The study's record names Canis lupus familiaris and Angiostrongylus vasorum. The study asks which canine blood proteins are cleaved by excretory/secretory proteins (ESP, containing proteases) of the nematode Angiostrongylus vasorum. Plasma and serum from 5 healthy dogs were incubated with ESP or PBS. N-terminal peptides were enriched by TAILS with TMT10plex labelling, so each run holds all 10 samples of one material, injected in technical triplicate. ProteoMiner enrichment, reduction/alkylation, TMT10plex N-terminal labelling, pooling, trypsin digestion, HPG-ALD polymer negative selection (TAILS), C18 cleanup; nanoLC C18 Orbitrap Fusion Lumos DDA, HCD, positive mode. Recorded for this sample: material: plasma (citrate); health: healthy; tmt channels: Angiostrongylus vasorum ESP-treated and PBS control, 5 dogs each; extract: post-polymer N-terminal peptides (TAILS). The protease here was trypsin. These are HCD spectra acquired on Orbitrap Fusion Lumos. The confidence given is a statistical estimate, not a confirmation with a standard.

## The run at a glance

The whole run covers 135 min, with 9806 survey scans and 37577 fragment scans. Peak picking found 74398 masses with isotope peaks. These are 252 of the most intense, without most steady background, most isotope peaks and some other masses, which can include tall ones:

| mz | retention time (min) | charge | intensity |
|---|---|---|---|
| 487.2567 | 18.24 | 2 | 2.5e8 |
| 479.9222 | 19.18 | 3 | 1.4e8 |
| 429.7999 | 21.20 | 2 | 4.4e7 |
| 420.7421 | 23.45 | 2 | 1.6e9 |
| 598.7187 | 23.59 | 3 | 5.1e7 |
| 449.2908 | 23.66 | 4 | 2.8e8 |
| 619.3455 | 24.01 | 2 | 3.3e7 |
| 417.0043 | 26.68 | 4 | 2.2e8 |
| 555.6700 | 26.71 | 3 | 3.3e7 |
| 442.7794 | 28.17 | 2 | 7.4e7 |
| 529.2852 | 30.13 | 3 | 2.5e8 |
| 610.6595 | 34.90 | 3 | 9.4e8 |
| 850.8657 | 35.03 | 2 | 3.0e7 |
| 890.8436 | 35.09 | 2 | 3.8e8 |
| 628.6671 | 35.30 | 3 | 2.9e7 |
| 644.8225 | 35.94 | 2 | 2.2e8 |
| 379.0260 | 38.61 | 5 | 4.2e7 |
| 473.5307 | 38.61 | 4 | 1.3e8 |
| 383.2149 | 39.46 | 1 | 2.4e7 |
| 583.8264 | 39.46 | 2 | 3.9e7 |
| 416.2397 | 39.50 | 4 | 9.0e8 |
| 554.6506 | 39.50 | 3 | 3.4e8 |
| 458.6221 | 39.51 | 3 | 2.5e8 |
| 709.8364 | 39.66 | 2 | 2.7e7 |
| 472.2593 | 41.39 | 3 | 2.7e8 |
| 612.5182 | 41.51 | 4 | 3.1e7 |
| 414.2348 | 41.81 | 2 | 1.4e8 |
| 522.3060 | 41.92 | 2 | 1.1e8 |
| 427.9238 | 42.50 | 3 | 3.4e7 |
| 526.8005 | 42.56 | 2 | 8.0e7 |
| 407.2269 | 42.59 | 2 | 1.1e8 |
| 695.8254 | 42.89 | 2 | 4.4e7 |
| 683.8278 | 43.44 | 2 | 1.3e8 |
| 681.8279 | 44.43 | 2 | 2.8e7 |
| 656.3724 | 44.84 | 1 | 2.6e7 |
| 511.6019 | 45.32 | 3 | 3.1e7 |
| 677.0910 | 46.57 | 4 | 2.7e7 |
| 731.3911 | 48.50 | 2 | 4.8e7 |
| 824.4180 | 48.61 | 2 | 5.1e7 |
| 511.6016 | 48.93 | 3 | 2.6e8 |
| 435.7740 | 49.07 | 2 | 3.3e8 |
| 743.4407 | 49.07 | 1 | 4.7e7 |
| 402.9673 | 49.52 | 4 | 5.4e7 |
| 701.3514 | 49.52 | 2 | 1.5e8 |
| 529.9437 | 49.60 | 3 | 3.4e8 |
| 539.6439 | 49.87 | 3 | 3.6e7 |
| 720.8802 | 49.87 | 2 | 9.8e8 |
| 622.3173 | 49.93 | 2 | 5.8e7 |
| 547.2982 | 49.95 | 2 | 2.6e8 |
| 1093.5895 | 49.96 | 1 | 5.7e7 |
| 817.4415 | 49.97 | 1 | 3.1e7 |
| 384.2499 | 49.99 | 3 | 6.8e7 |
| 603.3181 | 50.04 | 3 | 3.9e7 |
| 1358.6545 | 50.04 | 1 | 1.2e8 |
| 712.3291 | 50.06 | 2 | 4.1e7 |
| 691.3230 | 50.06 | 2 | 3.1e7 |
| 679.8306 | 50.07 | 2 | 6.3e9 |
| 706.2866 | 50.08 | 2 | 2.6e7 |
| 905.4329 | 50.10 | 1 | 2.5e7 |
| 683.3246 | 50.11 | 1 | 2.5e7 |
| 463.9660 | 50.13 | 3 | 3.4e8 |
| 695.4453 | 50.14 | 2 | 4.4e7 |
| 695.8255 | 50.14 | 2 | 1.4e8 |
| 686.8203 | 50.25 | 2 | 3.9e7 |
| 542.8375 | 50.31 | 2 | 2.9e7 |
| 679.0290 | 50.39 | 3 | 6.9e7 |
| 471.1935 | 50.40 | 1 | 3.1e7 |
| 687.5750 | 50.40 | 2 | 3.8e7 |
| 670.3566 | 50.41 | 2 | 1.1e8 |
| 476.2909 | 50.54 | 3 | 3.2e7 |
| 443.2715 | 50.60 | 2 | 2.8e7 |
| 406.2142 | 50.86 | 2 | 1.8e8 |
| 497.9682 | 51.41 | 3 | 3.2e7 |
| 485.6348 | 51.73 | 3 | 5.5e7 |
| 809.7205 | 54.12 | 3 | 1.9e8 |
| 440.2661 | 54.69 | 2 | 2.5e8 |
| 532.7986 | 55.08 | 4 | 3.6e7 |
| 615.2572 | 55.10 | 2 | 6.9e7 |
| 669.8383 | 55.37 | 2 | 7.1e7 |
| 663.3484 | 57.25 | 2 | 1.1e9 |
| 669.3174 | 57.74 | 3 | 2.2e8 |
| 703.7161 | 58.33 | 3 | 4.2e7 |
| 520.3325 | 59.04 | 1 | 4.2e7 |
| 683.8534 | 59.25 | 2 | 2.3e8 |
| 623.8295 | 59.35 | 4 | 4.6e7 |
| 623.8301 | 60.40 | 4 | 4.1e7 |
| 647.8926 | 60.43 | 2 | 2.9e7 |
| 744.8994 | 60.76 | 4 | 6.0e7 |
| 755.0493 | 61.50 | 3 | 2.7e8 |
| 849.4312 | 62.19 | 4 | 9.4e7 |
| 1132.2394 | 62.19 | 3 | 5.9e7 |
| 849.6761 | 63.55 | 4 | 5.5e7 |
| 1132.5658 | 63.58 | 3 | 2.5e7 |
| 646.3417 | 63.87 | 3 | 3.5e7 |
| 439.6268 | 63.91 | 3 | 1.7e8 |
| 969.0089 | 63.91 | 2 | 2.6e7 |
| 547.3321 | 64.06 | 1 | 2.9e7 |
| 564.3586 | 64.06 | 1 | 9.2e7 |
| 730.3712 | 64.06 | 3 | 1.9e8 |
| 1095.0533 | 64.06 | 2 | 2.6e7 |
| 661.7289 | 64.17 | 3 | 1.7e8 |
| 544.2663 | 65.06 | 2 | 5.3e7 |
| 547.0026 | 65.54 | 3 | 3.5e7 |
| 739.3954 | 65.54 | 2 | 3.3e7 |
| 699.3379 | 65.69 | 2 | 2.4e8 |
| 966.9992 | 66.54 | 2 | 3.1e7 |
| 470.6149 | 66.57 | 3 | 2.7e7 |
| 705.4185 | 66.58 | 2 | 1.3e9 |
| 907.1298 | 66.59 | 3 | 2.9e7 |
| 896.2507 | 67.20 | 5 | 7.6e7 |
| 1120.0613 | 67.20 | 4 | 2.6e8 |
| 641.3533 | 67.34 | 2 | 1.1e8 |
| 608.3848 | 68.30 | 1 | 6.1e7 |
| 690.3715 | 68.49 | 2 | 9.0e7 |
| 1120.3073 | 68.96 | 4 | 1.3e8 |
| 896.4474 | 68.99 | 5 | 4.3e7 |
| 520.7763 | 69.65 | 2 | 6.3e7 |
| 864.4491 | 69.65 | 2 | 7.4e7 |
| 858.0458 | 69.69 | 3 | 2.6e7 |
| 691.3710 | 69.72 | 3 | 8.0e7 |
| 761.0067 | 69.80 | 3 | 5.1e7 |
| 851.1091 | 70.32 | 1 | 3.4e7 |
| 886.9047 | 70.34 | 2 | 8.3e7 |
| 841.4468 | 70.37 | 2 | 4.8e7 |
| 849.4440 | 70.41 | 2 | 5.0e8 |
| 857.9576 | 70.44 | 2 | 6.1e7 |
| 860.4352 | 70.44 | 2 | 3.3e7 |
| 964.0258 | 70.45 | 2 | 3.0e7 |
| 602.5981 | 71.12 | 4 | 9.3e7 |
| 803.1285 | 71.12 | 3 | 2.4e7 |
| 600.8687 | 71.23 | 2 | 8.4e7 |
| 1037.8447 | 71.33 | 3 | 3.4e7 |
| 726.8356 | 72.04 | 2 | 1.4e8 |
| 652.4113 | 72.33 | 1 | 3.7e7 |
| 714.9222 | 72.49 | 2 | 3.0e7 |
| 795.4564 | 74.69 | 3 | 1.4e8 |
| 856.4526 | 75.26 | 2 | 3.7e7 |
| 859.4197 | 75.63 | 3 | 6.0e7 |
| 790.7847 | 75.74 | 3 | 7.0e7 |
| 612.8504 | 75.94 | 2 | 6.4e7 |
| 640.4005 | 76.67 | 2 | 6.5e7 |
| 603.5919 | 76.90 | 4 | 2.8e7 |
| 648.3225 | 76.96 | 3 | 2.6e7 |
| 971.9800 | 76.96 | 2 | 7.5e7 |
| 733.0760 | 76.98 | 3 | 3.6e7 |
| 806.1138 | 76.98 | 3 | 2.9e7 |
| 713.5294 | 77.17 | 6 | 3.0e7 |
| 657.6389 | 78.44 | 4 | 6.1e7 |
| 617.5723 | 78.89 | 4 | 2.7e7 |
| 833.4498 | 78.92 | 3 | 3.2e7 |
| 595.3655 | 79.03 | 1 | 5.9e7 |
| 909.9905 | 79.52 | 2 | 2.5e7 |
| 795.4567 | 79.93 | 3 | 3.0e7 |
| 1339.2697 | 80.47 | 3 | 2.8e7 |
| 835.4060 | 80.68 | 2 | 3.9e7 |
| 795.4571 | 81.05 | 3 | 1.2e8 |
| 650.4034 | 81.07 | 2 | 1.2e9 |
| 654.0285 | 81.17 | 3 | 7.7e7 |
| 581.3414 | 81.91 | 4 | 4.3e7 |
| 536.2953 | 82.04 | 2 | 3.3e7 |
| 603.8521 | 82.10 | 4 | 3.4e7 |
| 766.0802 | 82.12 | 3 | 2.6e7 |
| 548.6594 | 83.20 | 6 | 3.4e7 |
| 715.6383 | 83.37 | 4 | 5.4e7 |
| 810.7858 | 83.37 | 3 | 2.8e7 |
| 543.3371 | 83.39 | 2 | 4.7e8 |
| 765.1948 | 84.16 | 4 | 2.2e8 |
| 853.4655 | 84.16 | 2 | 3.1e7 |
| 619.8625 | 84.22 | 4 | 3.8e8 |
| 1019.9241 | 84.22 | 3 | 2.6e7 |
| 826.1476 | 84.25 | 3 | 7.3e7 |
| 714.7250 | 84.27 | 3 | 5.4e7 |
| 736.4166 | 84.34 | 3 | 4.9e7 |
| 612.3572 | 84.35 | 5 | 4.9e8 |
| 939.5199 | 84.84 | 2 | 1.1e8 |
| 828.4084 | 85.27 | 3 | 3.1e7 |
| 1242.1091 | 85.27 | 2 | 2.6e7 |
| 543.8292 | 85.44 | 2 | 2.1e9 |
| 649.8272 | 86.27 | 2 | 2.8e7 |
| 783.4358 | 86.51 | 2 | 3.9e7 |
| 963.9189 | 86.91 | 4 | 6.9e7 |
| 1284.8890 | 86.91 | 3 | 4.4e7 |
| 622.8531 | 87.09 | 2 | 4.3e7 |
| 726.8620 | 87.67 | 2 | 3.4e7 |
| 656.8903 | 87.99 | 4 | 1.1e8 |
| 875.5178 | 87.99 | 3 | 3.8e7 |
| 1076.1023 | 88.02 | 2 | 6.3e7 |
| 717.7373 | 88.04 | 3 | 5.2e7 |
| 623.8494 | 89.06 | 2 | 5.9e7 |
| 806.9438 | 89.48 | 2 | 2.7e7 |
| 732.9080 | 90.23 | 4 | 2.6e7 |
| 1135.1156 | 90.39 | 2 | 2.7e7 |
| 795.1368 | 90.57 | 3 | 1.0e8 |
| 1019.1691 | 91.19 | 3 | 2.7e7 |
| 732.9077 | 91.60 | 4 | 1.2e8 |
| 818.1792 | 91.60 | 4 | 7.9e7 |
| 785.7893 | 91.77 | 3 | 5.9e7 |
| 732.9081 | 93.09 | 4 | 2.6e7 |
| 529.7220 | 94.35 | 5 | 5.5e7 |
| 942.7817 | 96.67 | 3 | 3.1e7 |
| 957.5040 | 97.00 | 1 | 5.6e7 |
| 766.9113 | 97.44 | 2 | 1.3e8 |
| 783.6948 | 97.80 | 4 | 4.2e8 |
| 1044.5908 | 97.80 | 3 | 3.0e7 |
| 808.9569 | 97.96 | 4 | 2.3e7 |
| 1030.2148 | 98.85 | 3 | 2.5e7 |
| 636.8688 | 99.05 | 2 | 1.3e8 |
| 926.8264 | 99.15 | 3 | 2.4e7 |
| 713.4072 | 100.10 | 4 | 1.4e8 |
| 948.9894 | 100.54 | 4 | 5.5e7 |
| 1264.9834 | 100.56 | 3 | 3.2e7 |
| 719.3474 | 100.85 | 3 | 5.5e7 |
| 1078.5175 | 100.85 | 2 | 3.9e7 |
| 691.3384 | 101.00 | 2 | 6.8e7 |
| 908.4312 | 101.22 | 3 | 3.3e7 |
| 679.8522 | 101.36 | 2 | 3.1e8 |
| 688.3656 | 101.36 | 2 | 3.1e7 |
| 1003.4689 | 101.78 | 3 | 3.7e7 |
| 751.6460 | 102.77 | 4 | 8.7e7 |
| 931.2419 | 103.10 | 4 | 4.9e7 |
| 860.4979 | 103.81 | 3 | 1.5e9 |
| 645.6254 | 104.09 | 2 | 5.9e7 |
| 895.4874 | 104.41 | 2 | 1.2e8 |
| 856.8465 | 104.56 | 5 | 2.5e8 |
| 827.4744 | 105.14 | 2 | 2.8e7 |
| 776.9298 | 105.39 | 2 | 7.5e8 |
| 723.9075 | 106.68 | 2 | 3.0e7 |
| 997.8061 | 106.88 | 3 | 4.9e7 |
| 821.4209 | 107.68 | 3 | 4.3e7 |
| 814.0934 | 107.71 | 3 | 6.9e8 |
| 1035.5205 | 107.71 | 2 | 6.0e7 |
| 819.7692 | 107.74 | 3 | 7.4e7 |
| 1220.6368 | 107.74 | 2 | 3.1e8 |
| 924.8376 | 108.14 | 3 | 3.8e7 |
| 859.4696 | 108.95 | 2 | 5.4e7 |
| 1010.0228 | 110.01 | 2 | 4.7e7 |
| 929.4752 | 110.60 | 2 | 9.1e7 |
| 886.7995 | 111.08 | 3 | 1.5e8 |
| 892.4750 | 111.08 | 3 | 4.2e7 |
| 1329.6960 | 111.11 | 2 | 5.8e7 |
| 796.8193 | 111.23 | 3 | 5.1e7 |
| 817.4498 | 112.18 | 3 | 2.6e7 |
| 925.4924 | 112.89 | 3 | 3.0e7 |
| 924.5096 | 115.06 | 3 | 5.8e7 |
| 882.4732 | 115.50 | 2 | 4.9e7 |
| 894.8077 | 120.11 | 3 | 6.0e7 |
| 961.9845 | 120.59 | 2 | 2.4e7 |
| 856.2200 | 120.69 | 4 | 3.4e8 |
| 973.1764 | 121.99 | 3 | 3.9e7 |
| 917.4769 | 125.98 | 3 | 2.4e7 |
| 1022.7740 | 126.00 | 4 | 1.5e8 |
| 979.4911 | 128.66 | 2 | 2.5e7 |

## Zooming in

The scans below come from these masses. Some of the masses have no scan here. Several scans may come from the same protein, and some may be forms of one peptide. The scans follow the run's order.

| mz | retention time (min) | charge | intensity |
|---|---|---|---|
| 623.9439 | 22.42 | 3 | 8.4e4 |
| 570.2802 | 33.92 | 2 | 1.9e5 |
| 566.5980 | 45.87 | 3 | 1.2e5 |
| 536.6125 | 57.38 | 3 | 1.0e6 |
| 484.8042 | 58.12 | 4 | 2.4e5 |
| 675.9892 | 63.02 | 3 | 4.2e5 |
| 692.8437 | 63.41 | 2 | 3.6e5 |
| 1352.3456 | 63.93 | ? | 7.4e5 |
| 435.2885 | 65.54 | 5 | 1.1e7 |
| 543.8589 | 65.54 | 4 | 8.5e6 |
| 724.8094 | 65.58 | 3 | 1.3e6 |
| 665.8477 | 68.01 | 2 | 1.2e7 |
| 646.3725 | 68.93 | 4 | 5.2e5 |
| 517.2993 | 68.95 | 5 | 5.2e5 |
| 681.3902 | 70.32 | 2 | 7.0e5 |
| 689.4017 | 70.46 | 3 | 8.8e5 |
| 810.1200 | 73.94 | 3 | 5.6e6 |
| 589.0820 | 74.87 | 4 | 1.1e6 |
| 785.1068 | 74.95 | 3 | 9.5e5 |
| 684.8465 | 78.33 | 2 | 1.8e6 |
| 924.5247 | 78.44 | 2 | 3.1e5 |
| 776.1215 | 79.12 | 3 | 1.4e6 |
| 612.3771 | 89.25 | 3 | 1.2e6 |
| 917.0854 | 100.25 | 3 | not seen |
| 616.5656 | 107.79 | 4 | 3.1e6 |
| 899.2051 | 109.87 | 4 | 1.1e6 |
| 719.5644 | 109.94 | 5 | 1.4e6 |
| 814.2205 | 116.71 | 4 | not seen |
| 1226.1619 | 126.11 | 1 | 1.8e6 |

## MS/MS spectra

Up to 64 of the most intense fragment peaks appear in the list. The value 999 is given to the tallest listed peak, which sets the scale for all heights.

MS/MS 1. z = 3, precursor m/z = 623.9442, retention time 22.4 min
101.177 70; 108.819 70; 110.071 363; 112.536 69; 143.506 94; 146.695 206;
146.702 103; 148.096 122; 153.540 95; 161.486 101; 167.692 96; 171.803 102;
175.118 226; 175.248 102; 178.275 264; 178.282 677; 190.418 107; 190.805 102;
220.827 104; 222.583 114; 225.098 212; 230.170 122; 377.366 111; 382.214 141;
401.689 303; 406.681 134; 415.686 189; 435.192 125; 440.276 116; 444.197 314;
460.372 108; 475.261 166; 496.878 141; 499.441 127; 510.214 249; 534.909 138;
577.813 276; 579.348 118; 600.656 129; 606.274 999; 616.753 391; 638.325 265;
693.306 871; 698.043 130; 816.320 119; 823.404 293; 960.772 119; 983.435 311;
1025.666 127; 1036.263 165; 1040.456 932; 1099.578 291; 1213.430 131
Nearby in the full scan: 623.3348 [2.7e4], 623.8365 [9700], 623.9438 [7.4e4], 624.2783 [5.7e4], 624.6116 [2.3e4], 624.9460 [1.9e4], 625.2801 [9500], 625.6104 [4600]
Peptide matches:
- [+229.1629]-TC[+57.0215]DSHGC[+57.0215]GQYTAQR | confident
Interpreted peaks:
110.071 → imm. H
175.118 → y1
225.098 → internal SH
230.170 → intact tag
406.681 → b5-H2O++
415.686 → b5++
435.192 → b6-H2O++
444.197 → b6++
475.261 → y4
606.274 → b3
616.753 → b9++
638.325 → y5
693.306 → b4
823.404 → y7
983.435 → y8
1040.456 → y9

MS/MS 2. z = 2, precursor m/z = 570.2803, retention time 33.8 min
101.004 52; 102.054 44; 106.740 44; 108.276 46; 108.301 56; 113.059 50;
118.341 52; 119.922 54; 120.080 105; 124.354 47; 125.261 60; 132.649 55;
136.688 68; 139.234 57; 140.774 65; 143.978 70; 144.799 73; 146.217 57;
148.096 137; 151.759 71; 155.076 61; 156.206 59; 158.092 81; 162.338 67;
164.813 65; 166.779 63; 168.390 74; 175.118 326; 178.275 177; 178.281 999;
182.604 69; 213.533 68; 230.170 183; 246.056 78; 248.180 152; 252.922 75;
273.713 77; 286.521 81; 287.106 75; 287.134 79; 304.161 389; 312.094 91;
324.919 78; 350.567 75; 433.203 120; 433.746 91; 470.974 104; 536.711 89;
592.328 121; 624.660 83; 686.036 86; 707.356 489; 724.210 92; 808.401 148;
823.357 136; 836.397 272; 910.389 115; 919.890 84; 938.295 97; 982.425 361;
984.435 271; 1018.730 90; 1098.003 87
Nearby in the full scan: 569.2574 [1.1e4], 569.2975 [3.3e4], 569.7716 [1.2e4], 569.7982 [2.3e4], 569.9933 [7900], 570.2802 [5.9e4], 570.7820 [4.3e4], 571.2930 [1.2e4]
Peptide matches:
- [+229.1629]-SFQDEER | fairly confident
Interpreted peaks:
102.054 → imm. E
120.080 → imm. F
158.092 → y1-NH3
175.118 → y1
230.170 → intact tag
287.134 → y2-NH3
304.161 → y2
433.203 → y3
592.328 → b3
707.356 → b4
808.401 → a5
823.357 → y6
836.397 → b5

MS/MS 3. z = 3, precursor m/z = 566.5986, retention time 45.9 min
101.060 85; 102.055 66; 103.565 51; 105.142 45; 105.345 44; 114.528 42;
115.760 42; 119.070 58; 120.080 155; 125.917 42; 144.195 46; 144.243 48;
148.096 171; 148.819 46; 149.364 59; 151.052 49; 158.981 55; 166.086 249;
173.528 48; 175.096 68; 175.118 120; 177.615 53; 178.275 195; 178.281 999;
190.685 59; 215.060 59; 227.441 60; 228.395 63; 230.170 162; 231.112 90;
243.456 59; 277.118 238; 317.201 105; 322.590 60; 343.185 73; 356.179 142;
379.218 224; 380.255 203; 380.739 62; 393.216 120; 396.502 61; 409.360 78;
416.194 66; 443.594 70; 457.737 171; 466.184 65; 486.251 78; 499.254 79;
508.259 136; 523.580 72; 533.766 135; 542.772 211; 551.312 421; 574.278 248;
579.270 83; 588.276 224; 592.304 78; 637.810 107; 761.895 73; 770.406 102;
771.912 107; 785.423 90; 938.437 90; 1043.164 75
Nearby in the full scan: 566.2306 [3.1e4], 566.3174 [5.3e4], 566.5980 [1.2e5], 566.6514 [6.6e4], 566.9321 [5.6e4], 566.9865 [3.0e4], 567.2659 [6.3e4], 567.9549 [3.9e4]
Peptide matches:
- [+229.1629]-SPHPHETC[+57.0215]VEEF | confident
Interpreted peaks:
102.055 → imm. E
120.080 → imm. F
166.086 → y1
230.170 → intact tag
277.118 → y2-H2O
317.201 → b1
393.216 → b5++
457.737 → b6++
499.254 → b7-H2O++
508.259 → b7++
551.312 → b3
579.270 → b8-H2O++
588.276 → b8++
637.810 → b9++
785.423 → b5

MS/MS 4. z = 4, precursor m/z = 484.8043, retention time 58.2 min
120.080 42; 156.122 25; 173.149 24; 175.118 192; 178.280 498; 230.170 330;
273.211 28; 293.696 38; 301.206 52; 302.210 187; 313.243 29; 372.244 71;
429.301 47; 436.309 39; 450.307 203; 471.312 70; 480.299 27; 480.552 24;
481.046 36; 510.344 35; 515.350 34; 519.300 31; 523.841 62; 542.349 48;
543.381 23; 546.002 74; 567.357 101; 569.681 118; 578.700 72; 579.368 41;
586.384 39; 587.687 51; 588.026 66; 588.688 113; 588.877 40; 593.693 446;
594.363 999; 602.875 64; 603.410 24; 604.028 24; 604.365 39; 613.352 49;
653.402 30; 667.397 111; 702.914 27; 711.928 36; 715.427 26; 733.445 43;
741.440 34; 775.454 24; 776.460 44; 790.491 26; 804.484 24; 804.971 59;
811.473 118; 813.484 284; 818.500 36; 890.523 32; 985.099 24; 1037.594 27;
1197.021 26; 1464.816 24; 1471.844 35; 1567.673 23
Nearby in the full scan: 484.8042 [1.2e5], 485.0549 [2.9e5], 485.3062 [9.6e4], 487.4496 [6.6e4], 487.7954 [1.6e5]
Peptide matches:
- [+229.1629]-AAVAK[+229.1629]FSAEAK[+229.1629]R | confident
Interpreted peaks:
120.080 → imm. F
175.118 → y1
230.170 → intact tag
273.211 → a1
293.696 → y3-NH3++
301.206 → b1
302.210 → y3++
372.244 → b2
429.301 → internal AK[+229.1629]
450.307 → b5++
471.312 → b3
480.299 → p-H2O++++
480.552 → p-H2O++++ M+1
515.350 → y2-NH3
519.300 → y7++
523.841 → b6++
542.349 → b4
546.002 → y11+++
567.357 → b7++
586.384 → y3-NH3
588.026 → b11+++
594.363 → b8-NH3++
602.875 → b8++
603.410 → y3
667.397 → b9++
702.914 → b10++
715.427 → y4-NH3
733.445 → y9++
818.500 → y11++
890.523 → y6
1037.594 → y7

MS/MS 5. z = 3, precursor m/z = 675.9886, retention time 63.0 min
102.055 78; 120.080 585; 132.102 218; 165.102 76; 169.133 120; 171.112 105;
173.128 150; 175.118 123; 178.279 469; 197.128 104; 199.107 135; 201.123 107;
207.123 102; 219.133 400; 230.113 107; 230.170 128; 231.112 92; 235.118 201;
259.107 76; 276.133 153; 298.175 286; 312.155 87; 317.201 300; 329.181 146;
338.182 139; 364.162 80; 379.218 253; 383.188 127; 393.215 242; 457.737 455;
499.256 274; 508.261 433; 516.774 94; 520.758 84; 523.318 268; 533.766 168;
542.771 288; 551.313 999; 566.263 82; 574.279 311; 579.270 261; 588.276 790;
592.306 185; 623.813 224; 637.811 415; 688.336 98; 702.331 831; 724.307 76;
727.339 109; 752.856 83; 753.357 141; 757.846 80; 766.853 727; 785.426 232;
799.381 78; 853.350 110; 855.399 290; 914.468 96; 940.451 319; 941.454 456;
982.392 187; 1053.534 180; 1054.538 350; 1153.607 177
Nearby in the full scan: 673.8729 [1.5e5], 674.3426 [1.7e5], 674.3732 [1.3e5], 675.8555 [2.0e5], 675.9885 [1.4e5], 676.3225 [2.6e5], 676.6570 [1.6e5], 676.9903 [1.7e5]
Against scan 3, this peptide measures about 328.17 Da heavier. Shared peaks include that scan's b1, b3, b5, b5++, b6++, b7++, b8++ and b9++.
Peptide matches:
- [+229.1629]-SPHPHETC[+57.0215]VEEFQSL | confident
Interpreted peaks:
102.055 → imm. E
120.080 → imm. F
132.102 → y1
201.123 → y2-H2O
207.123 → internal PH-CO
219.133 → y2
230.170 → intact tag
235.118 → internal PH
276.133 → internal FQ
317.201 → b1
329.181 → y3-H2O
364.162 → internal PHE
393.215 → b5++
457.737 → b6++
499.256 → b7-H2O++
508.261 → b7++
523.318 → a3
551.313 → b3
579.270 → b8-H2O++
588.276 → b8++
637.811 → b9++
702.331 → b10++
724.307 → internal PHETC[+57.0215]V
757.846 → b11-H2O++
766.853 → b11++
785.426 → b5
914.468 → b6

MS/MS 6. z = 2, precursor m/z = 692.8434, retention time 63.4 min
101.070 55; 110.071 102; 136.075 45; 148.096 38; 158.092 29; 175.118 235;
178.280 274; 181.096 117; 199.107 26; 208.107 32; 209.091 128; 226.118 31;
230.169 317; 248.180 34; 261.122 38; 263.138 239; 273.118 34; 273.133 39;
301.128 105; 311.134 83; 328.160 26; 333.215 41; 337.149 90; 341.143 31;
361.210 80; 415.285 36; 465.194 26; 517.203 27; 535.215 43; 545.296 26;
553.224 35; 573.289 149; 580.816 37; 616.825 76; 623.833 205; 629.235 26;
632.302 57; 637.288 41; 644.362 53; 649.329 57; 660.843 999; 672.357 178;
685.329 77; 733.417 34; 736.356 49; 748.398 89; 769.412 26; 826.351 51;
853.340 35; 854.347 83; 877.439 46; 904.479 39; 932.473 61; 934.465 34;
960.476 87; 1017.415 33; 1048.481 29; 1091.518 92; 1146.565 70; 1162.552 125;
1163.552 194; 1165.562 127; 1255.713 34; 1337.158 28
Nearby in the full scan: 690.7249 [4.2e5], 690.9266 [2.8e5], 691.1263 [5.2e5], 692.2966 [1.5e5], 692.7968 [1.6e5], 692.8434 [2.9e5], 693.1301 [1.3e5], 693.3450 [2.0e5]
Peptide matches:
- [+229.1629]-MM[+15.9949]EVPYVDR | leaning
Interpreted peaks:
136.075 → imm. Y
158.092 → y1-NH3
175.118 → y1
230.169 → intact tag
273.118 → y2-NH3
333.215 → a1
361.210 → b1
573.289 → b3-CH4SO
632.302 → y5-NH3
637.288 → b3
649.329 → y5
660.843 → p-CH4SO++
672.357 → b4-CH4SO
736.356 → b4
748.398 → y6
769.412 → b5-CH4SO
877.439 → y7
932.473 → b6-CH4SO
960.476 → y8-CH4SO
1146.565 → b8-CH4SO

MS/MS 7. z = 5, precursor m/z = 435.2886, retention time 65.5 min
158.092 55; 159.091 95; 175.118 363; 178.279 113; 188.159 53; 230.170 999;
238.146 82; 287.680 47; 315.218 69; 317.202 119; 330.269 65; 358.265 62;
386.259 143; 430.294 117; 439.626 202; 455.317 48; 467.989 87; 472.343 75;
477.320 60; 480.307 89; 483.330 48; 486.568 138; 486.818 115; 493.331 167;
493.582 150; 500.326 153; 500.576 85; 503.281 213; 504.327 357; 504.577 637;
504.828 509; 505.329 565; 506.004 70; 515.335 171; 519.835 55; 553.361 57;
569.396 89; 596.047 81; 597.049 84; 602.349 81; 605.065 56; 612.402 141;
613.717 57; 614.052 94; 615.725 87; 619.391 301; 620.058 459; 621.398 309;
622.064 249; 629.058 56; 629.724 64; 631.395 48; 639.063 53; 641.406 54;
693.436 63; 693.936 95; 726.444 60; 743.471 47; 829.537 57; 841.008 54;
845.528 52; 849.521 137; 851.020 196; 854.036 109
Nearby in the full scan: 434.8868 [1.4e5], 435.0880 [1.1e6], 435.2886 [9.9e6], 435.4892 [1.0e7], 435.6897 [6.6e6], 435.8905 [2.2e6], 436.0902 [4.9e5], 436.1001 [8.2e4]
Peptide matches:
- [+229.1629]-SWVK[+229.1629]K[+229.1629]LNPK[+229.1629]R | confident
Interpreted peaks:
158.092 → y1-NH3
159.091 → imm. W
175.118 → y1
230.170 → intact tag
315.218 → y3++
317.202 → b1
439.626 → b5+++
477.320 → b6+++
480.307 → b4++
503.281 → b2
515.335 → b7+++
602.349 → b3
612.402 → y3-NH3
726.444 → y4-NH3
743.471 → y4

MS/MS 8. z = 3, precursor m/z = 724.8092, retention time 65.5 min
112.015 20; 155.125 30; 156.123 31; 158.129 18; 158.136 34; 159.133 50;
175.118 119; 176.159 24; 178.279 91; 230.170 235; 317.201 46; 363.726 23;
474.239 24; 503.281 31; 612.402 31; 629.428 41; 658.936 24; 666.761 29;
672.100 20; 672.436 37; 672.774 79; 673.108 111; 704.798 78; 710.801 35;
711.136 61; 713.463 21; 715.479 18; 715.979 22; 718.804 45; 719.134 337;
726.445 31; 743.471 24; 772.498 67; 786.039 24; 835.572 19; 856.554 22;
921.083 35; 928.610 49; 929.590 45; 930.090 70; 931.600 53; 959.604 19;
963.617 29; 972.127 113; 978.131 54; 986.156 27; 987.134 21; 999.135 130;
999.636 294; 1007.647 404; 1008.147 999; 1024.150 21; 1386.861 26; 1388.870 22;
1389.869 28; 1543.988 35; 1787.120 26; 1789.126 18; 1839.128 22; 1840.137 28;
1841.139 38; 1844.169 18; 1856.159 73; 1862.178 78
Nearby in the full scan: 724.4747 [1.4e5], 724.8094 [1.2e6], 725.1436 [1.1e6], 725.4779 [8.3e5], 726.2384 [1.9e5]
Same neutral mass as scan 7, at another charge and at about the same time. The peaks in common include that scan's b1, b2, y1 and y4.
Peptide matches:
- [+229.1629]-SWVK[+229.1629]K[+229.1629]LNPK[+229.1629]R | confident
Interpreted peaks:
175.118 → y1
230.170 → intact tag
317.201 → b1
363.726 → y4-NH3++
503.281 → b2
612.402 → y3-NH3
629.428 → y3
658.936 → b5++
715.479 → b6++
715.979 → b6++ M+1
718.804 → p-H2O+++
719.134 → p-NH3+++
726.445 → y4-NH3
743.471 → y4
772.498 → b7++
786.039 → y7++
835.572 → y8++
856.554 → y5
928.610 → y9++
959.604 → b4
1543.988 → b7

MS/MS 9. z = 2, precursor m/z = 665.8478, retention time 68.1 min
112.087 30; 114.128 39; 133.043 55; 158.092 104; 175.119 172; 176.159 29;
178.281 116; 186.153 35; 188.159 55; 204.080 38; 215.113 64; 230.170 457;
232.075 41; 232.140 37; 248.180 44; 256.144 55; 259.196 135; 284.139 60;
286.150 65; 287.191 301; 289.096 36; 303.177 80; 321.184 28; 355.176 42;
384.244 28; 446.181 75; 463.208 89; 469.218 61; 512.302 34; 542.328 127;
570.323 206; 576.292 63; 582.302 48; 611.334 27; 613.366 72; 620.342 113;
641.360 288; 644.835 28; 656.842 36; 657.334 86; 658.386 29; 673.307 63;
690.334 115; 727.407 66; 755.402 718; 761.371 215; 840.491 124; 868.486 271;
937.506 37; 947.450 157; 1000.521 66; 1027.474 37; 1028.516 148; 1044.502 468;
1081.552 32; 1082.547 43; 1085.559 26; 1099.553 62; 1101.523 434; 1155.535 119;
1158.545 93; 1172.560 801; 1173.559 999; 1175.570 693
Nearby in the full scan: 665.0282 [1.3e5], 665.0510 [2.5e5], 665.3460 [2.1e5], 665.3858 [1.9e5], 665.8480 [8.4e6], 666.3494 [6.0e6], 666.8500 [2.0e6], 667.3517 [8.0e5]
Peptide matches:
- [+229.1629]-GPWANIC[+57.0215]AGR | confident
Interpreted peaks:
112.087 → imm. R-NH3
133.043 → imm. C(cam)
158.092 → y1-NH3
175.119 → y1
204.080 → internal C[+57.0215]A-CO
215.113 → y2-NH3
230.170 → intact tag
232.075 → internal C[+57.0215]A
232.140 → y2
256.144 → internal PW-CO
259.196 → a1
284.139 → internal PW
286.150 → y3-NH3
287.191 → b1
289.096 → internal C[+57.0215]AG
303.177 → y3
355.176 → internal PWA
384.244 → b2
446.181 → y4-NH3
463.208 → y4
469.218 → internal PWAN
542.328 → a3
570.323 → b3
576.292 → y5
582.302 → internal PWANI
613.366 → a4
641.360 → b4
656.842 → p-H2O++
657.334 → p-NH3++
673.307 → y6-NH3
690.334 → y6
727.407 → a5
755.402 → b5
761.371 → y7
840.491 → a6
868.486 → b6
947.450 → y8
1000.521 → a7
1027.474 → y9-NH3
1028.516 → b7
1044.502 → y9
1081.552 → b8-H2O
1082.547 → b8-H2O M+1
1099.553 → b8

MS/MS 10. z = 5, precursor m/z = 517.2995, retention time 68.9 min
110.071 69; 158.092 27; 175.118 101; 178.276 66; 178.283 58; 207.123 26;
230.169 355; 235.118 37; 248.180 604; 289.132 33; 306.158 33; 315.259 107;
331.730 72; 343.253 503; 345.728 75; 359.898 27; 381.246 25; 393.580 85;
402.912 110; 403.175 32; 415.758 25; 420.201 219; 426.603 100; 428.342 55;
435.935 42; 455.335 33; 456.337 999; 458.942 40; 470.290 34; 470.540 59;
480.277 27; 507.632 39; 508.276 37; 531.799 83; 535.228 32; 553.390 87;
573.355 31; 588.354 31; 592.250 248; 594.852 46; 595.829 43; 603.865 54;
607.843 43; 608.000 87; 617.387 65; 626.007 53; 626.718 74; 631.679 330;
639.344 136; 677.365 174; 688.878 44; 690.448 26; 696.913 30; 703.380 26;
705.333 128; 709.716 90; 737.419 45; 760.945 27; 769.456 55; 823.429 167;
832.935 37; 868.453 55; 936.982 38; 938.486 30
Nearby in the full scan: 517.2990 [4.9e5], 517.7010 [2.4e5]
Peptide matches:
- [+229.1629]-ARLLPHASEVSQK[+229.1629]IGDNMR with an M+2 precursor | fairly confident
Interpreted peaks:
110.071 → imm. H
158.092 → y1-NH3
175.118 → y1
230.169 → intact tag
289.132 → y2-NH3
306.158 → y2
403.175 → y3-NH3
420.201 → y3
531.799 → y7++
535.228 → y4
573.355 → internal SQK[+229.1629]
592.250 → y5
595.829 → y8++
639.344 → y9++
688.878 → y10++
705.333 → y6
823.429 → y13-H2O++

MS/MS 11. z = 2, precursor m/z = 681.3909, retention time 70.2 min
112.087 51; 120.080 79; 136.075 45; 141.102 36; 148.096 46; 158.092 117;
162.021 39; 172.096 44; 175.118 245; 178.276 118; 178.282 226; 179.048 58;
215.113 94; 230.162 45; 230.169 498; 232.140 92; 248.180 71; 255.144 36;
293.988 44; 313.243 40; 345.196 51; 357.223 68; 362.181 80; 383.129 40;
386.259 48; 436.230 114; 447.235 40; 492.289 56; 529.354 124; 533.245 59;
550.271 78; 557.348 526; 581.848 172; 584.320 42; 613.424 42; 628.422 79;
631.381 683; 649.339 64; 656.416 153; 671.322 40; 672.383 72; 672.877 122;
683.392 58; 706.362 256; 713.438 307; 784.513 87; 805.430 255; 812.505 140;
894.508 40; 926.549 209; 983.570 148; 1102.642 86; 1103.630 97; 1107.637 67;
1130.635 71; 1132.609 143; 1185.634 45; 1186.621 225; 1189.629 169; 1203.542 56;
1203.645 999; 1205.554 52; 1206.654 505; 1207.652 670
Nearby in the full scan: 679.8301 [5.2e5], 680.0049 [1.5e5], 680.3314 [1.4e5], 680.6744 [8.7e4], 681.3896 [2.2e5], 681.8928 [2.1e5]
Peptide matches:
- [+229.1629]-VK[+100.0160]VGVNGFGR | fairly confident
Interpreted peaks:
112.087 → imm. R-NH3
120.080 → imm. F
158.092 → y1-NH3
175.118 → y1
215.113 → y2-NH3
230.169 → intact tag
232.140 → y2
362.181 → y3-NH3
436.230 → y4
492.289 → b7++
529.354 → a2
533.245 → y5-NH3
550.271 → y5
557.348 → b2
628.422 → a3
649.339 → y6
656.416 → b3
672.383 → p-H2O++
672.877 → p-NH3++
706.362 → y7
713.438 → b4
784.513 → a5
805.430 → y8
812.505 → b5
926.549 → b6
983.570 → b7
1102.642 → a8
1130.635 → b8

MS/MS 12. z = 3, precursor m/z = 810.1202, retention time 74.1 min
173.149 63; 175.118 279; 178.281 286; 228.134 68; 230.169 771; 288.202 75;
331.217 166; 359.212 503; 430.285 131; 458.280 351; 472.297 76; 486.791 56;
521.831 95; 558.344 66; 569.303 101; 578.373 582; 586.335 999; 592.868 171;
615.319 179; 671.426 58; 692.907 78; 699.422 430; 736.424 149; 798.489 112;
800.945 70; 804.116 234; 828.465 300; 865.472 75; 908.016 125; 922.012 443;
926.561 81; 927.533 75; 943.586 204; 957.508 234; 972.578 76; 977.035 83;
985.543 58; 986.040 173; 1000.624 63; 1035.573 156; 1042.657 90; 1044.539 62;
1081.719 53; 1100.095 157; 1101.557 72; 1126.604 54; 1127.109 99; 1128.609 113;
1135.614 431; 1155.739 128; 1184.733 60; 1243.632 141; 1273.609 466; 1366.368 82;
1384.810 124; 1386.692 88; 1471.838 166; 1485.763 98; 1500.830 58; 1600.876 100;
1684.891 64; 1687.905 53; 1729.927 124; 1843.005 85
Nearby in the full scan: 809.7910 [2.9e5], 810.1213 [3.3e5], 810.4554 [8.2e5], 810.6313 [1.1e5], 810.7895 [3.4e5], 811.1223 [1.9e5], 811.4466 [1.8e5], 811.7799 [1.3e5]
Peptide matches:
- [+229.1629]-EVQLEESGGDLVK[+229.1629]PGGSLR | leaning
Interpreted peaks:
175.118 → y1
228.134 → internal VQ
230.169 → intact tag
288.202 → y2
331.217 → a1
359.212 → b1
430.285 → a2
458.280 → b2
472.297 → y7++
521.831 → y8++
558.344 → a3
578.373 → y9++
586.335 → b3
671.426 → a4
692.907 → y12++
699.422 → b4
736.424 → y13++
800.945 → y14++
804.116 → p-H2O+++
828.465 → b5
865.472 → y15++
922.012 → b13++
926.561 → y7-NH3
943.586 → y7
957.508 → b6
977.035 → y17-H2O++
986.040 → y17++
1035.573 → y18++
1042.657 → y8
1044.539 → b7
1101.557 → b8
1155.739 → y9
1273.609 → b10
1384.810 → y12
1386.692 → b11
1471.838 → y13
1485.763 → b12
1600.876 → y14
1729.927 → y15
1843.005 → b13

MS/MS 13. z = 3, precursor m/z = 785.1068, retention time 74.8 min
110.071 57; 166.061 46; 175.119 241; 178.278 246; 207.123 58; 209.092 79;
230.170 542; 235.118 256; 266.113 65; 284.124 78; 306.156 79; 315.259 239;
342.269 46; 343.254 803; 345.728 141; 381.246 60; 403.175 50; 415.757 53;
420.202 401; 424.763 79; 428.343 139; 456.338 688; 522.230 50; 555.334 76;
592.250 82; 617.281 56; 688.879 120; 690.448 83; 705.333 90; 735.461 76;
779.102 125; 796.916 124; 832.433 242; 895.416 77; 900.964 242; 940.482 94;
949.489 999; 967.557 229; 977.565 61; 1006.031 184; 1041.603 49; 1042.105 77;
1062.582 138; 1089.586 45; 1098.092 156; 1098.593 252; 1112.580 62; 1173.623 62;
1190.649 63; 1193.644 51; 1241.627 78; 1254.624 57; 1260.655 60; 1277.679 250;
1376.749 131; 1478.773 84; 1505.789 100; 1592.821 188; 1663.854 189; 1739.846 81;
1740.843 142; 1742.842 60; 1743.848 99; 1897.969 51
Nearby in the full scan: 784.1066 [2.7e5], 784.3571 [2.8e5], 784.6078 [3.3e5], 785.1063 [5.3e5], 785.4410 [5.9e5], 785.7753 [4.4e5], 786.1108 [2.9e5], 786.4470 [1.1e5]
Peptide matches:
- [+229.1629]-LLPHASEVSQK[+229.1629]IGDNMR | confident
Interpreted peaks:
110.071 → imm. H
175.119 → y1
207.123 → internal PH-CO
230.170 → intact tag
235.118 → internal PH
306.156 → y2
315.259 → a1
343.254 → b1
345.728 → b4++
381.246 → b5++
403.175 → y3-NH3
415.757 → b6-H2O++
420.202 → y3
424.763 → b6++
428.343 → a2
456.338 → b2
522.230 → internal PHASE
592.250 → y5
688.879 → y10++
690.448 → b4
705.333 → y6
779.102 → p-H2O+++
796.916 → y12++
832.433 → y13++
900.964 → y14++
940.482 → y15-H2O++
949.489 → y15++
967.557 → b14++
977.565 → b7
1006.031 → y16++
1062.582 → y7
1173.623 → y8-NH3
1190.649 → y8
1260.655 → y9-NH3
1277.679 → y9
1376.749 → y10
1505.789 → y11
1592.821 → y12
1663.854 → y13
1897.969 → y15

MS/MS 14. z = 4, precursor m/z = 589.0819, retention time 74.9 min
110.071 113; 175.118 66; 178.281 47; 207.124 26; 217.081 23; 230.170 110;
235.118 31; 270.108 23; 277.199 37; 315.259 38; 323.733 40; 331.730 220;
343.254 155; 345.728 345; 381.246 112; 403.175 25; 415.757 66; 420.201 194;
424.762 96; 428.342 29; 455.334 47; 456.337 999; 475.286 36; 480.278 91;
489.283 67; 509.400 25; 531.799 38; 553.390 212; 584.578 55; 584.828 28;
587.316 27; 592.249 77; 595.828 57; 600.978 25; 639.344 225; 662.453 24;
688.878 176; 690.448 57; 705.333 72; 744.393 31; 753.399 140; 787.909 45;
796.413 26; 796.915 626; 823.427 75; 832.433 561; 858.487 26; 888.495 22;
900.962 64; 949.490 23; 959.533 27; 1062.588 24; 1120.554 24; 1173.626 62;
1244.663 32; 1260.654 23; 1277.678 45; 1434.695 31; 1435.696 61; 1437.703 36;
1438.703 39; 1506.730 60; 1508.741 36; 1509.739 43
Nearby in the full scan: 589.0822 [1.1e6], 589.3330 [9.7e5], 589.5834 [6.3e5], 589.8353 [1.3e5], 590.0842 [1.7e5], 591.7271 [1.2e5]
The same neutral mass as scan 13, at another charge and at about the same time. The peaks in common include that scan's y6, y7, y9, y10++, y12++, y13++, y14++ and y15++.
Peptide matches:
- [+229.1629]-LLPHASEVSQK[+229.1629]IGDNMR | confident
Interpreted peaks:
110.071 → imm. H
175.118 → y1
207.124 → internal PH-CO
217.081 → internal SE
230.170 → intact tag
235.118 → internal PH
315.259 → a1
343.254 → b1
345.728 → b4++
381.246 → b5++
403.175 → y3-NH3
415.757 → b6-H2O++
420.201 → y3
424.762 → b6++
428.342 → a2
456.337 → b2
480.278 → b7-H2O++
489.283 → b7++
531.799 → y7++
553.390 → b3
584.578 → p-H2O++++
584.828 → p-NH3++++
587.316 → y8-NH3++
592.249 → y5
595.828 → y8++
600.978 → y14+++
639.344 → y9++
662.453 → a4
688.878 → y10++
690.448 → b4
705.333 → y6
744.393 → y11-H2O++
753.399 → y11++
787.909 → y12-H2O++
796.915 → y12++
823.427 → y13-H2O++
832.433 → y13++
900.962 → y14++
949.490 → y15++
1062.588 → y7
1173.626 → y8-NH3
1260.654 → y9-NH3
1277.678 → y9

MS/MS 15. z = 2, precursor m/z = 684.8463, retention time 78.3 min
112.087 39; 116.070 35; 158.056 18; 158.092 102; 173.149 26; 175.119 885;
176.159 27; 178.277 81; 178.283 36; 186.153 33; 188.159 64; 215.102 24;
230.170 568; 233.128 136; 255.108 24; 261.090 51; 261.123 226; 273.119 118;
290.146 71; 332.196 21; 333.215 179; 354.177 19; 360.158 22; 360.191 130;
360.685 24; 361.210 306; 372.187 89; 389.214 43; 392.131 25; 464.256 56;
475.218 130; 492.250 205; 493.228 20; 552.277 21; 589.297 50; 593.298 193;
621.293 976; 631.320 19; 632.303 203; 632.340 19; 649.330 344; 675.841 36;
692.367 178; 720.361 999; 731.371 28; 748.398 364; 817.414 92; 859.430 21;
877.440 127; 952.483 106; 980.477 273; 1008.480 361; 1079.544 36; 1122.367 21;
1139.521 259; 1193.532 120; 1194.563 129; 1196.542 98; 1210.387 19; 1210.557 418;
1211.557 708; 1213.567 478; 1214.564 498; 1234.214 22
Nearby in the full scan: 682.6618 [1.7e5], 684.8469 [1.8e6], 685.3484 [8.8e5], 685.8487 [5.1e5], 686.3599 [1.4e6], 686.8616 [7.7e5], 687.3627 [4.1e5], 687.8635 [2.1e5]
Peptide matches:
- [+229.1629]-MMEVPYVDR | confident
Interpreted peaks:
112.087 → imm. R-NH3
158.092 → y1-NH3
175.119 → y1
215.102 → internal VD
230.170 → intact tag
233.128 → internal PY-CO
261.090 → internal ME
261.123 → internal PY
273.119 → y2-NH3
290.146 → y2
333.215 → a1
360.158 → internal MEV
360.191 → internal VPY
361.210 → b1
372.187 → y3-NH3
389.214 → y3
464.256 → a2
475.218 → internal PYVD
492.250 → b2
552.277 → y4
593.298 → a3
621.293 → b3
631.320 → y5-H2O
632.303 → y5-NH3
649.330 → y5
675.841 → p-H2O++
692.367 → a4
720.361 → b4
731.371 → y6-NH3
748.398 → y6
817.414 → b5
859.430 → y7-H2O
877.440 → y7
952.483 → a6
980.477 → b6
1008.480 → y8
1079.544 → b7
1194.563 → b8

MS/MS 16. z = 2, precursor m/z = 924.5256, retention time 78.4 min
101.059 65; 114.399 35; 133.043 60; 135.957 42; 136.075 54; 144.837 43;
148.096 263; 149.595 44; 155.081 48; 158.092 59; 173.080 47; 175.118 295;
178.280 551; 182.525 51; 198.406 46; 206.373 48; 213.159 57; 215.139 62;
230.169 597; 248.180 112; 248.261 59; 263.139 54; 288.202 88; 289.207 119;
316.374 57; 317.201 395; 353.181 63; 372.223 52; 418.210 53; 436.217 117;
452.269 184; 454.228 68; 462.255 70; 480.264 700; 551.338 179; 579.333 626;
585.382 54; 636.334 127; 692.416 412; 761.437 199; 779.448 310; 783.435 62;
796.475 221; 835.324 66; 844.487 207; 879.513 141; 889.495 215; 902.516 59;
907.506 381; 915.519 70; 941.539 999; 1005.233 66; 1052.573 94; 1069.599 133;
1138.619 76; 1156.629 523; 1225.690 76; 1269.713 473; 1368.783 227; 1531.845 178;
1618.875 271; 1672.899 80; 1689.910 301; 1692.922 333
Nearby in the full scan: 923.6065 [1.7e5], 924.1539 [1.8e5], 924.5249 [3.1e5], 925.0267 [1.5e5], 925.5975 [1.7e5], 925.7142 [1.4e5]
Peptide matches:
- [+229.1629]-SYVLSQPPSATVTLR | confident
Interpreted peaks:
136.075 → imm. Y
158.092 → y1-NH3
175.118 → y1
213.159 → internal VL
215.139 → internal TL
230.169 → intact tag
263.139 → internal YV
288.202 → y2
289.207 → a1
317.201 → b1
353.181 → internal PPSA
372.223 → y3-NH3
452.269 → a2
454.228 → internal PPSAT
462.255 → b2-H2O
480.264 → b2
551.338 → a3
579.333 → b3
692.416 → b4
761.437 → b5-H2O
779.448 → b5
844.487 → y8
879.513 → a6
889.495 → b6-H2O
907.506 → b6
915.519 → p-H2O++
941.539 → y9
1052.573 → y10-NH3
1069.599 → y10
1138.619 → y11-H2O
1156.629 → y11
1269.713 → y12
1368.783 → y13
1531.845 → y14

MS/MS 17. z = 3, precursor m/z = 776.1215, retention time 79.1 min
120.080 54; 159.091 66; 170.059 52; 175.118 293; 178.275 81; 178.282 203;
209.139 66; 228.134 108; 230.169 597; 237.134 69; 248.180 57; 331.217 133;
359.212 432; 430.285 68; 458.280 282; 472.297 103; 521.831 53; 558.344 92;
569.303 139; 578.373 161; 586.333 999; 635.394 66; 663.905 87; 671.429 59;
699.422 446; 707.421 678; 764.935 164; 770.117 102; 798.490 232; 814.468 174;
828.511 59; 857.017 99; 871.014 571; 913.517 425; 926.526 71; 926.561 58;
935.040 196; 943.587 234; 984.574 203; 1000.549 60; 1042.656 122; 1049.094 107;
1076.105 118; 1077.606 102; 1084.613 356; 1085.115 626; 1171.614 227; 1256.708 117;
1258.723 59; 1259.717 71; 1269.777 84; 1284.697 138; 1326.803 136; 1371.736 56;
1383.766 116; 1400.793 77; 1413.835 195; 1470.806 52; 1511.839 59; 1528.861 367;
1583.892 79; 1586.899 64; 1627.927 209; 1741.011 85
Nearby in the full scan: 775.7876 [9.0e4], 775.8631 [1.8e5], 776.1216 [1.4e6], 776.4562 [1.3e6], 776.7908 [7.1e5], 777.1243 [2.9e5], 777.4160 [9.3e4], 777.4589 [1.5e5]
Peptide matches: unassigned

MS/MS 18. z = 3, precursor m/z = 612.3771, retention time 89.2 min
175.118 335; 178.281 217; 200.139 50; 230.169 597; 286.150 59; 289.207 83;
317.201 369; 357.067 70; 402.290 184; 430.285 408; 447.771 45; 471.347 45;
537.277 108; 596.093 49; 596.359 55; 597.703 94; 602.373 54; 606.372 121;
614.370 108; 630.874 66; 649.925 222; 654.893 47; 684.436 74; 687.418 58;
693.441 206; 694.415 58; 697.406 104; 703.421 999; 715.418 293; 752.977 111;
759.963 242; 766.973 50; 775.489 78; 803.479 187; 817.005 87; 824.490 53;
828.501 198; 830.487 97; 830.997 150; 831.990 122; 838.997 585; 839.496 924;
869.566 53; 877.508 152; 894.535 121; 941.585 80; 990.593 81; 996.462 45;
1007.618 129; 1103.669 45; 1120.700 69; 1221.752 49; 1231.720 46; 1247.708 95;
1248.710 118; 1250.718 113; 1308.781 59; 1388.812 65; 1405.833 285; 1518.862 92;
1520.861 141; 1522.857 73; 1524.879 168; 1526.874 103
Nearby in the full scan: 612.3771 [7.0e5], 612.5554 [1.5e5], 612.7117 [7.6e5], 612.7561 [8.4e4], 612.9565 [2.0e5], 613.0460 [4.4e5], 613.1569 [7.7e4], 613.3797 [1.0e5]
Peptide matches:
- [+229.1629]-SLPSTLIK[+229.1629]SFQR | confident
Interpreted peaks:
175.118 → y1
230.169 → intact tag
286.150 → y2-NH3
289.207 → a1
317.201 → b1
402.290 → a2
430.285 → b2
447.771 → y5++
471.347 → internal IK[+229.1629]
537.277 → y4
596.359 → b4-H2O
602.373 → y8-H2O++
606.372 → p-H2O+++
614.370 → b4
649.925 → b8++
654.893 → y9++
684.436 → b9-H2O++
687.418 → a5
693.441 → b9++
694.415 → y10-H2O++
697.406 → b5-H2O
703.421 → y10++
715.418 → b5
759.963 → y11++
766.973 → b10++
828.501 → b6
830.997 → b11++
869.566 → internal PSTLIK[+229.1629]
877.508 → y5-NH3
894.535 → y5
941.585 → b7
990.593 → y6-NH3
1007.618 → y6
1103.669 → y7-NH3
1120.700 → y7
1221.752 → y8
1308.781 → y9
1388.812 → y10-NH3
1405.833 → y10

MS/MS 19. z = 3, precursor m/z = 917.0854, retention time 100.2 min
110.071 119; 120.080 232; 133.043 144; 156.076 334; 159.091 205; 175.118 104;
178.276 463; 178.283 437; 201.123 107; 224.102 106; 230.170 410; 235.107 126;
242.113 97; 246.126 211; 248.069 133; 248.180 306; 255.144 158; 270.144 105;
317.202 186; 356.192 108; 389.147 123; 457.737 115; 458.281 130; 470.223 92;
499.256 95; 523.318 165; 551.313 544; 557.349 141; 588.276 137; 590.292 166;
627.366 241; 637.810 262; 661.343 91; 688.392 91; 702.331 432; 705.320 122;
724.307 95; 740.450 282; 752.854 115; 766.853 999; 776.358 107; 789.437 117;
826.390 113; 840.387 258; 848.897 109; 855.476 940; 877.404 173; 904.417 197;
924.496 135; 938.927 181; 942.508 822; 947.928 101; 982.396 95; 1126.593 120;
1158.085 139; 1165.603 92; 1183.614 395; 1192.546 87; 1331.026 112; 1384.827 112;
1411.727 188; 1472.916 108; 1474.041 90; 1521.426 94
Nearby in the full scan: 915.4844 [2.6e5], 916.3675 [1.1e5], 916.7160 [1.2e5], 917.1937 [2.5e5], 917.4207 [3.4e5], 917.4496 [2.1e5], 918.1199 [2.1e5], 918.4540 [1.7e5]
Against scan 5, the neutral mass is about 723.29 Da heavier. The peaks in common include scan 5's b1, b3, b6++, b8++, b9++, b10++ and b11++.
Peptide matches:
- [+229.1629]-SPHPHETC[+57.0215]VEEFQSLTSC[+57.0215]LDF | confident
Interpreted peaks:
110.071 → imm. H
120.080 → imm. F
133.043 → imm. C(cam)
230.170 → intact tag
317.202 → b1
389.147 → internal C[+57.0215]VE
457.737 → b6++
499.256 → b7-H2O++
523.318 → a3
551.313 → b3
588.276 → b8++
637.810 → b9++
702.331 → b10++
724.307 → internal PHETC[+57.0215]V
766.853 → b11++
840.387 → b12++
904.417 → b13++
938.927 → b14-H2O++
947.928 → b14++

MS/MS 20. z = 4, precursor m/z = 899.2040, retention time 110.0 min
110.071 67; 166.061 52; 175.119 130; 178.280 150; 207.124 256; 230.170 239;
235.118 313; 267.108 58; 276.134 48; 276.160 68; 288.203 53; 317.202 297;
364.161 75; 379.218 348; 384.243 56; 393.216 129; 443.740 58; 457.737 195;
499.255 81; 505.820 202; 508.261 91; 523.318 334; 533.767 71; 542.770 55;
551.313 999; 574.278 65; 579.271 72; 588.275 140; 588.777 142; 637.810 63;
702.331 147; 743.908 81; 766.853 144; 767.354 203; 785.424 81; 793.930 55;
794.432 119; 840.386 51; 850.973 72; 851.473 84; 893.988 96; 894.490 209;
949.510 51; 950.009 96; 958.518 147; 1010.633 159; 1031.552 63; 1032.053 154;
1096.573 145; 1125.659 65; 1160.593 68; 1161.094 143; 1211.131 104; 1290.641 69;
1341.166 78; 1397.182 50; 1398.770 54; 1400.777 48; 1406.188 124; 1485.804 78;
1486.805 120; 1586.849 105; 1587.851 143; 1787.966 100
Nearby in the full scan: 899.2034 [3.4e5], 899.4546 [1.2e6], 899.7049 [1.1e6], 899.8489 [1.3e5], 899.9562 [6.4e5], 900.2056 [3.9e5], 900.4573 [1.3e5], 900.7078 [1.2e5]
Relative to scan 19, the neutral mass is about 844.55 Da heavier. Shared peaks include that scan's b1, b3, b6++, b8++, b9++, b10++, b11++ and b12++.
Peptide matches:
- [+229.1629]-SPHPHETC[+57.0215]VEEFQSLTSC[+57.0215]LDFK[+229.1629]AFLR | confident
Interpreted peaks:
110.071 → imm. H
175.119 → y1
207.124 → internal PH-CO
230.170 → intact tag
235.118 → internal PH
267.108 → internal HE
276.134 → internal FQ
276.160 → b3++
288.203 → y2
317.202 → b1
364.161 → internal PHE
393.216 → b5++
457.737 → b6++
499.255 → b7-H2O++
505.820 → y6++
508.261 → b7++
523.318 → a3
551.313 → b3
579.271 → b8-H2O++
588.275 → b8++
588.777 → b8++ M+1
637.810 → b9++
702.331 → b10++
766.853 → b11++
767.354 → b11++ M+1
785.424 → b5
793.930 → y11++
840.386 → b12++
893.988 → y13++
949.510 → y14-NH3++
950.009 → y14-NH3++ M+1
1010.633 → y6
1031.552 → y15++
1125.659 → y7
1160.593 → y17++
1161.094 → y17++ M+1
1398.770 → y9
1485.804 → y10
1486.805 → y10 M+1
1586.849 → y11
1587.851 → y11 M+1

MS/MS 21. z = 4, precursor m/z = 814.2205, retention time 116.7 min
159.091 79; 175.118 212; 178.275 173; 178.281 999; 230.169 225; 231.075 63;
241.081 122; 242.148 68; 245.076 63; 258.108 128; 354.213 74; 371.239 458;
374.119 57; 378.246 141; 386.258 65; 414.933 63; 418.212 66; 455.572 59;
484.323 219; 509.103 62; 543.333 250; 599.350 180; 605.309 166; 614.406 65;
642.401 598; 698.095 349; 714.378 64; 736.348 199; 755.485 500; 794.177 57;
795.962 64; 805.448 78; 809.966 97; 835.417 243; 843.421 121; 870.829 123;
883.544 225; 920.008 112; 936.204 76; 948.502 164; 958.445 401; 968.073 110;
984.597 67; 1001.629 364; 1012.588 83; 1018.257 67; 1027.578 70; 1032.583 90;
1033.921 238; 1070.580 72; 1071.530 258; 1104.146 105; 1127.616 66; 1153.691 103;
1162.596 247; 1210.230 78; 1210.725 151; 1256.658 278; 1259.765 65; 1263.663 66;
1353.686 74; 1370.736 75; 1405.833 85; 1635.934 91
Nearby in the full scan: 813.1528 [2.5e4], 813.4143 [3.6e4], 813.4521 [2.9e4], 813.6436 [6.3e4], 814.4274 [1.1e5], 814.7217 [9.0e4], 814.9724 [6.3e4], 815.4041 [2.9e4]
Peptide matches:
- [+229.1629]-SSSNMVIVDVK[+229.1629]MVSGFIPVK[+229.1629]SSVR | confident
Interpreted peaks:
175.118 → y1
230.169 → intact tag
605.309 → b4
698.095 → y15+++
736.348 → b5
809.966 → b11++
835.417 → b6
936.204 → b20+++
948.502 → b7
984.597 → y7-NH3
1001.629 → y7
1070.580 → b16++
1104.146 → y16++
1153.691 → y17++
1162.596 → b9
1210.230 → y18++
1210.725 → y18++ M+1
1259.765 → y19++
1405.833 → y11
1635.934 → y13

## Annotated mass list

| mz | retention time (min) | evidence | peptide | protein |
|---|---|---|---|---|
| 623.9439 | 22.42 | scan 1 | [+229.1629]-TC[+57.0215]DSHGC[+57.0215]GQYTAQR | LECT2 |
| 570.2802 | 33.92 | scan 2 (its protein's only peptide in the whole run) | [+229.1629]-SFQDEER | Tropomyosin (G0KUS4) (rests on one peptide) |
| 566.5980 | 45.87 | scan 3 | [+229.1629]-SPHPHETC[+57.0215]VEEF | APOM |
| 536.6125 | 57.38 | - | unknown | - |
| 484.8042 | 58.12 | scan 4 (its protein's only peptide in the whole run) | [+229.1629]-AAVAK[+229.1629]FSAEAK[+229.1629]R | DUF148 domain-containing protein (A0A0R3PQU4) (rests on one peptide) |
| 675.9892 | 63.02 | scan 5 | [+229.1629]-SPHPHETC[+57.0215]VEEFQSL | APOM |
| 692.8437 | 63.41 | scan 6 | [+229.1629]-MM[+15.9949]EVPYVDR (uncertain) | F10, if the peptide is right |
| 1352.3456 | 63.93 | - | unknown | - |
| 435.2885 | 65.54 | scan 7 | [+229.1629]-SWVK[+229.1629]K[+229.1629]LNPK[+229.1629]R | VTN |
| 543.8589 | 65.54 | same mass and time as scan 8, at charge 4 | [+229.1629]-SWVK[+229.1629]K[+229.1629]LNPK[+229.1629]R | VTN |
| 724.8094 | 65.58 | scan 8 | [+229.1629]-SWVK[+229.1629]K[+229.1629]LNPK[+229.1629]R | VTN |
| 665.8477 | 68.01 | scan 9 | [+229.1629]-GPWANIC[+57.0215]AGR | LECT2 |
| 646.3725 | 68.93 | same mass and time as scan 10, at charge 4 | [+229.1629]-ARLLPHASEVSQK[+229.1629]IGDNMR with an M+2 precursor | APOA4 |
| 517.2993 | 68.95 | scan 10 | [+229.1629]-ARLLPHASEVSQK[+229.1629]IGDNMR with an M+2 precursor | APOA4 |
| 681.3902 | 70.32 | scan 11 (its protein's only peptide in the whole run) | [+229.1629]-VK[+100.0160]VGVNGFGR | GAPDH (rests on one peptide) |
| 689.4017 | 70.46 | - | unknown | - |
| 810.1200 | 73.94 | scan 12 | [+229.1629]-EVQLEESGGDLVK[+229.1629]PGGSLR (uncertain) | - |
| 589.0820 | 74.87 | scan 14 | [+229.1629]-LLPHASEVSQK[+229.1629]IGDNMR | APOA4 |
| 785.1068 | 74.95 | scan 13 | [+229.1629]-LLPHASEVSQK[+229.1629]IGDNMR | APOA4 |
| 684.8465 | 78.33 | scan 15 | [+229.1629]-MMEVPYVDR | F10 |
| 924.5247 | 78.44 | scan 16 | [+229.1629]-SYVLSQPPSATVTLR | Ig-like domain-containing protein (A0A8C0P237) |
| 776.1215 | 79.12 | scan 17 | unknown | - |
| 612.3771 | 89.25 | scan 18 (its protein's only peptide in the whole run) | [+229.1629]-SLPSTLIK[+229.1629]SFQR | Ig-like domain-containing protein (A0A8I3NNP1) (rests on one peptide) |
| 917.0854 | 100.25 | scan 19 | [+229.1629]-SPHPHETC[+57.0215]VEEFQSLTSC[+57.0215]LDF | APOM |
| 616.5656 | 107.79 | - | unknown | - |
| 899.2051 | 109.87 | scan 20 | [+229.1629]-SPHPHETC[+57.0215]VEEFQSLTSC[+57.0215]LDFK[+229.1629]AFLR | APOM |
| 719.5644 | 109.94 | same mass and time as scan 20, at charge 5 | [+229.1629]-SPHPHETC[+57.0215]VEEFQSLTSC[+57.0215]LDFK[+229.1629]AFLR | APOM |
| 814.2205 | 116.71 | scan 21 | [+229.1629]-SSSNMVIVDVK[+229.1629]MVSGFIPVK[+229.1629]SSVR | Pregnancy zone protein-like (A0A8P0NTM6) |
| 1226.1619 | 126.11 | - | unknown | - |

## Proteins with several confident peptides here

- Scans 1 and 9: 2 peptides of Leukocyte cell-derived chemotaxin-2 (LECT2, A0A8C0MJ34, Canis lupus). These scans cover residues 66-75 and 82-95 of its 198 residues.
- Scans 3, 5, 19 and 20: 4 peptides of Apolipoprotein M (APOM, A0A8C0MAQ8, Canis lupus). These scans cover residues 150-175 of its 188 residues.
- Scans 10, 13 and 14: 2 peptides of Apolipoprotein A-IV (APOA4, A0A8P0SHW2, Canis lupus). These scans cover residues 111-129 of its 402 residues.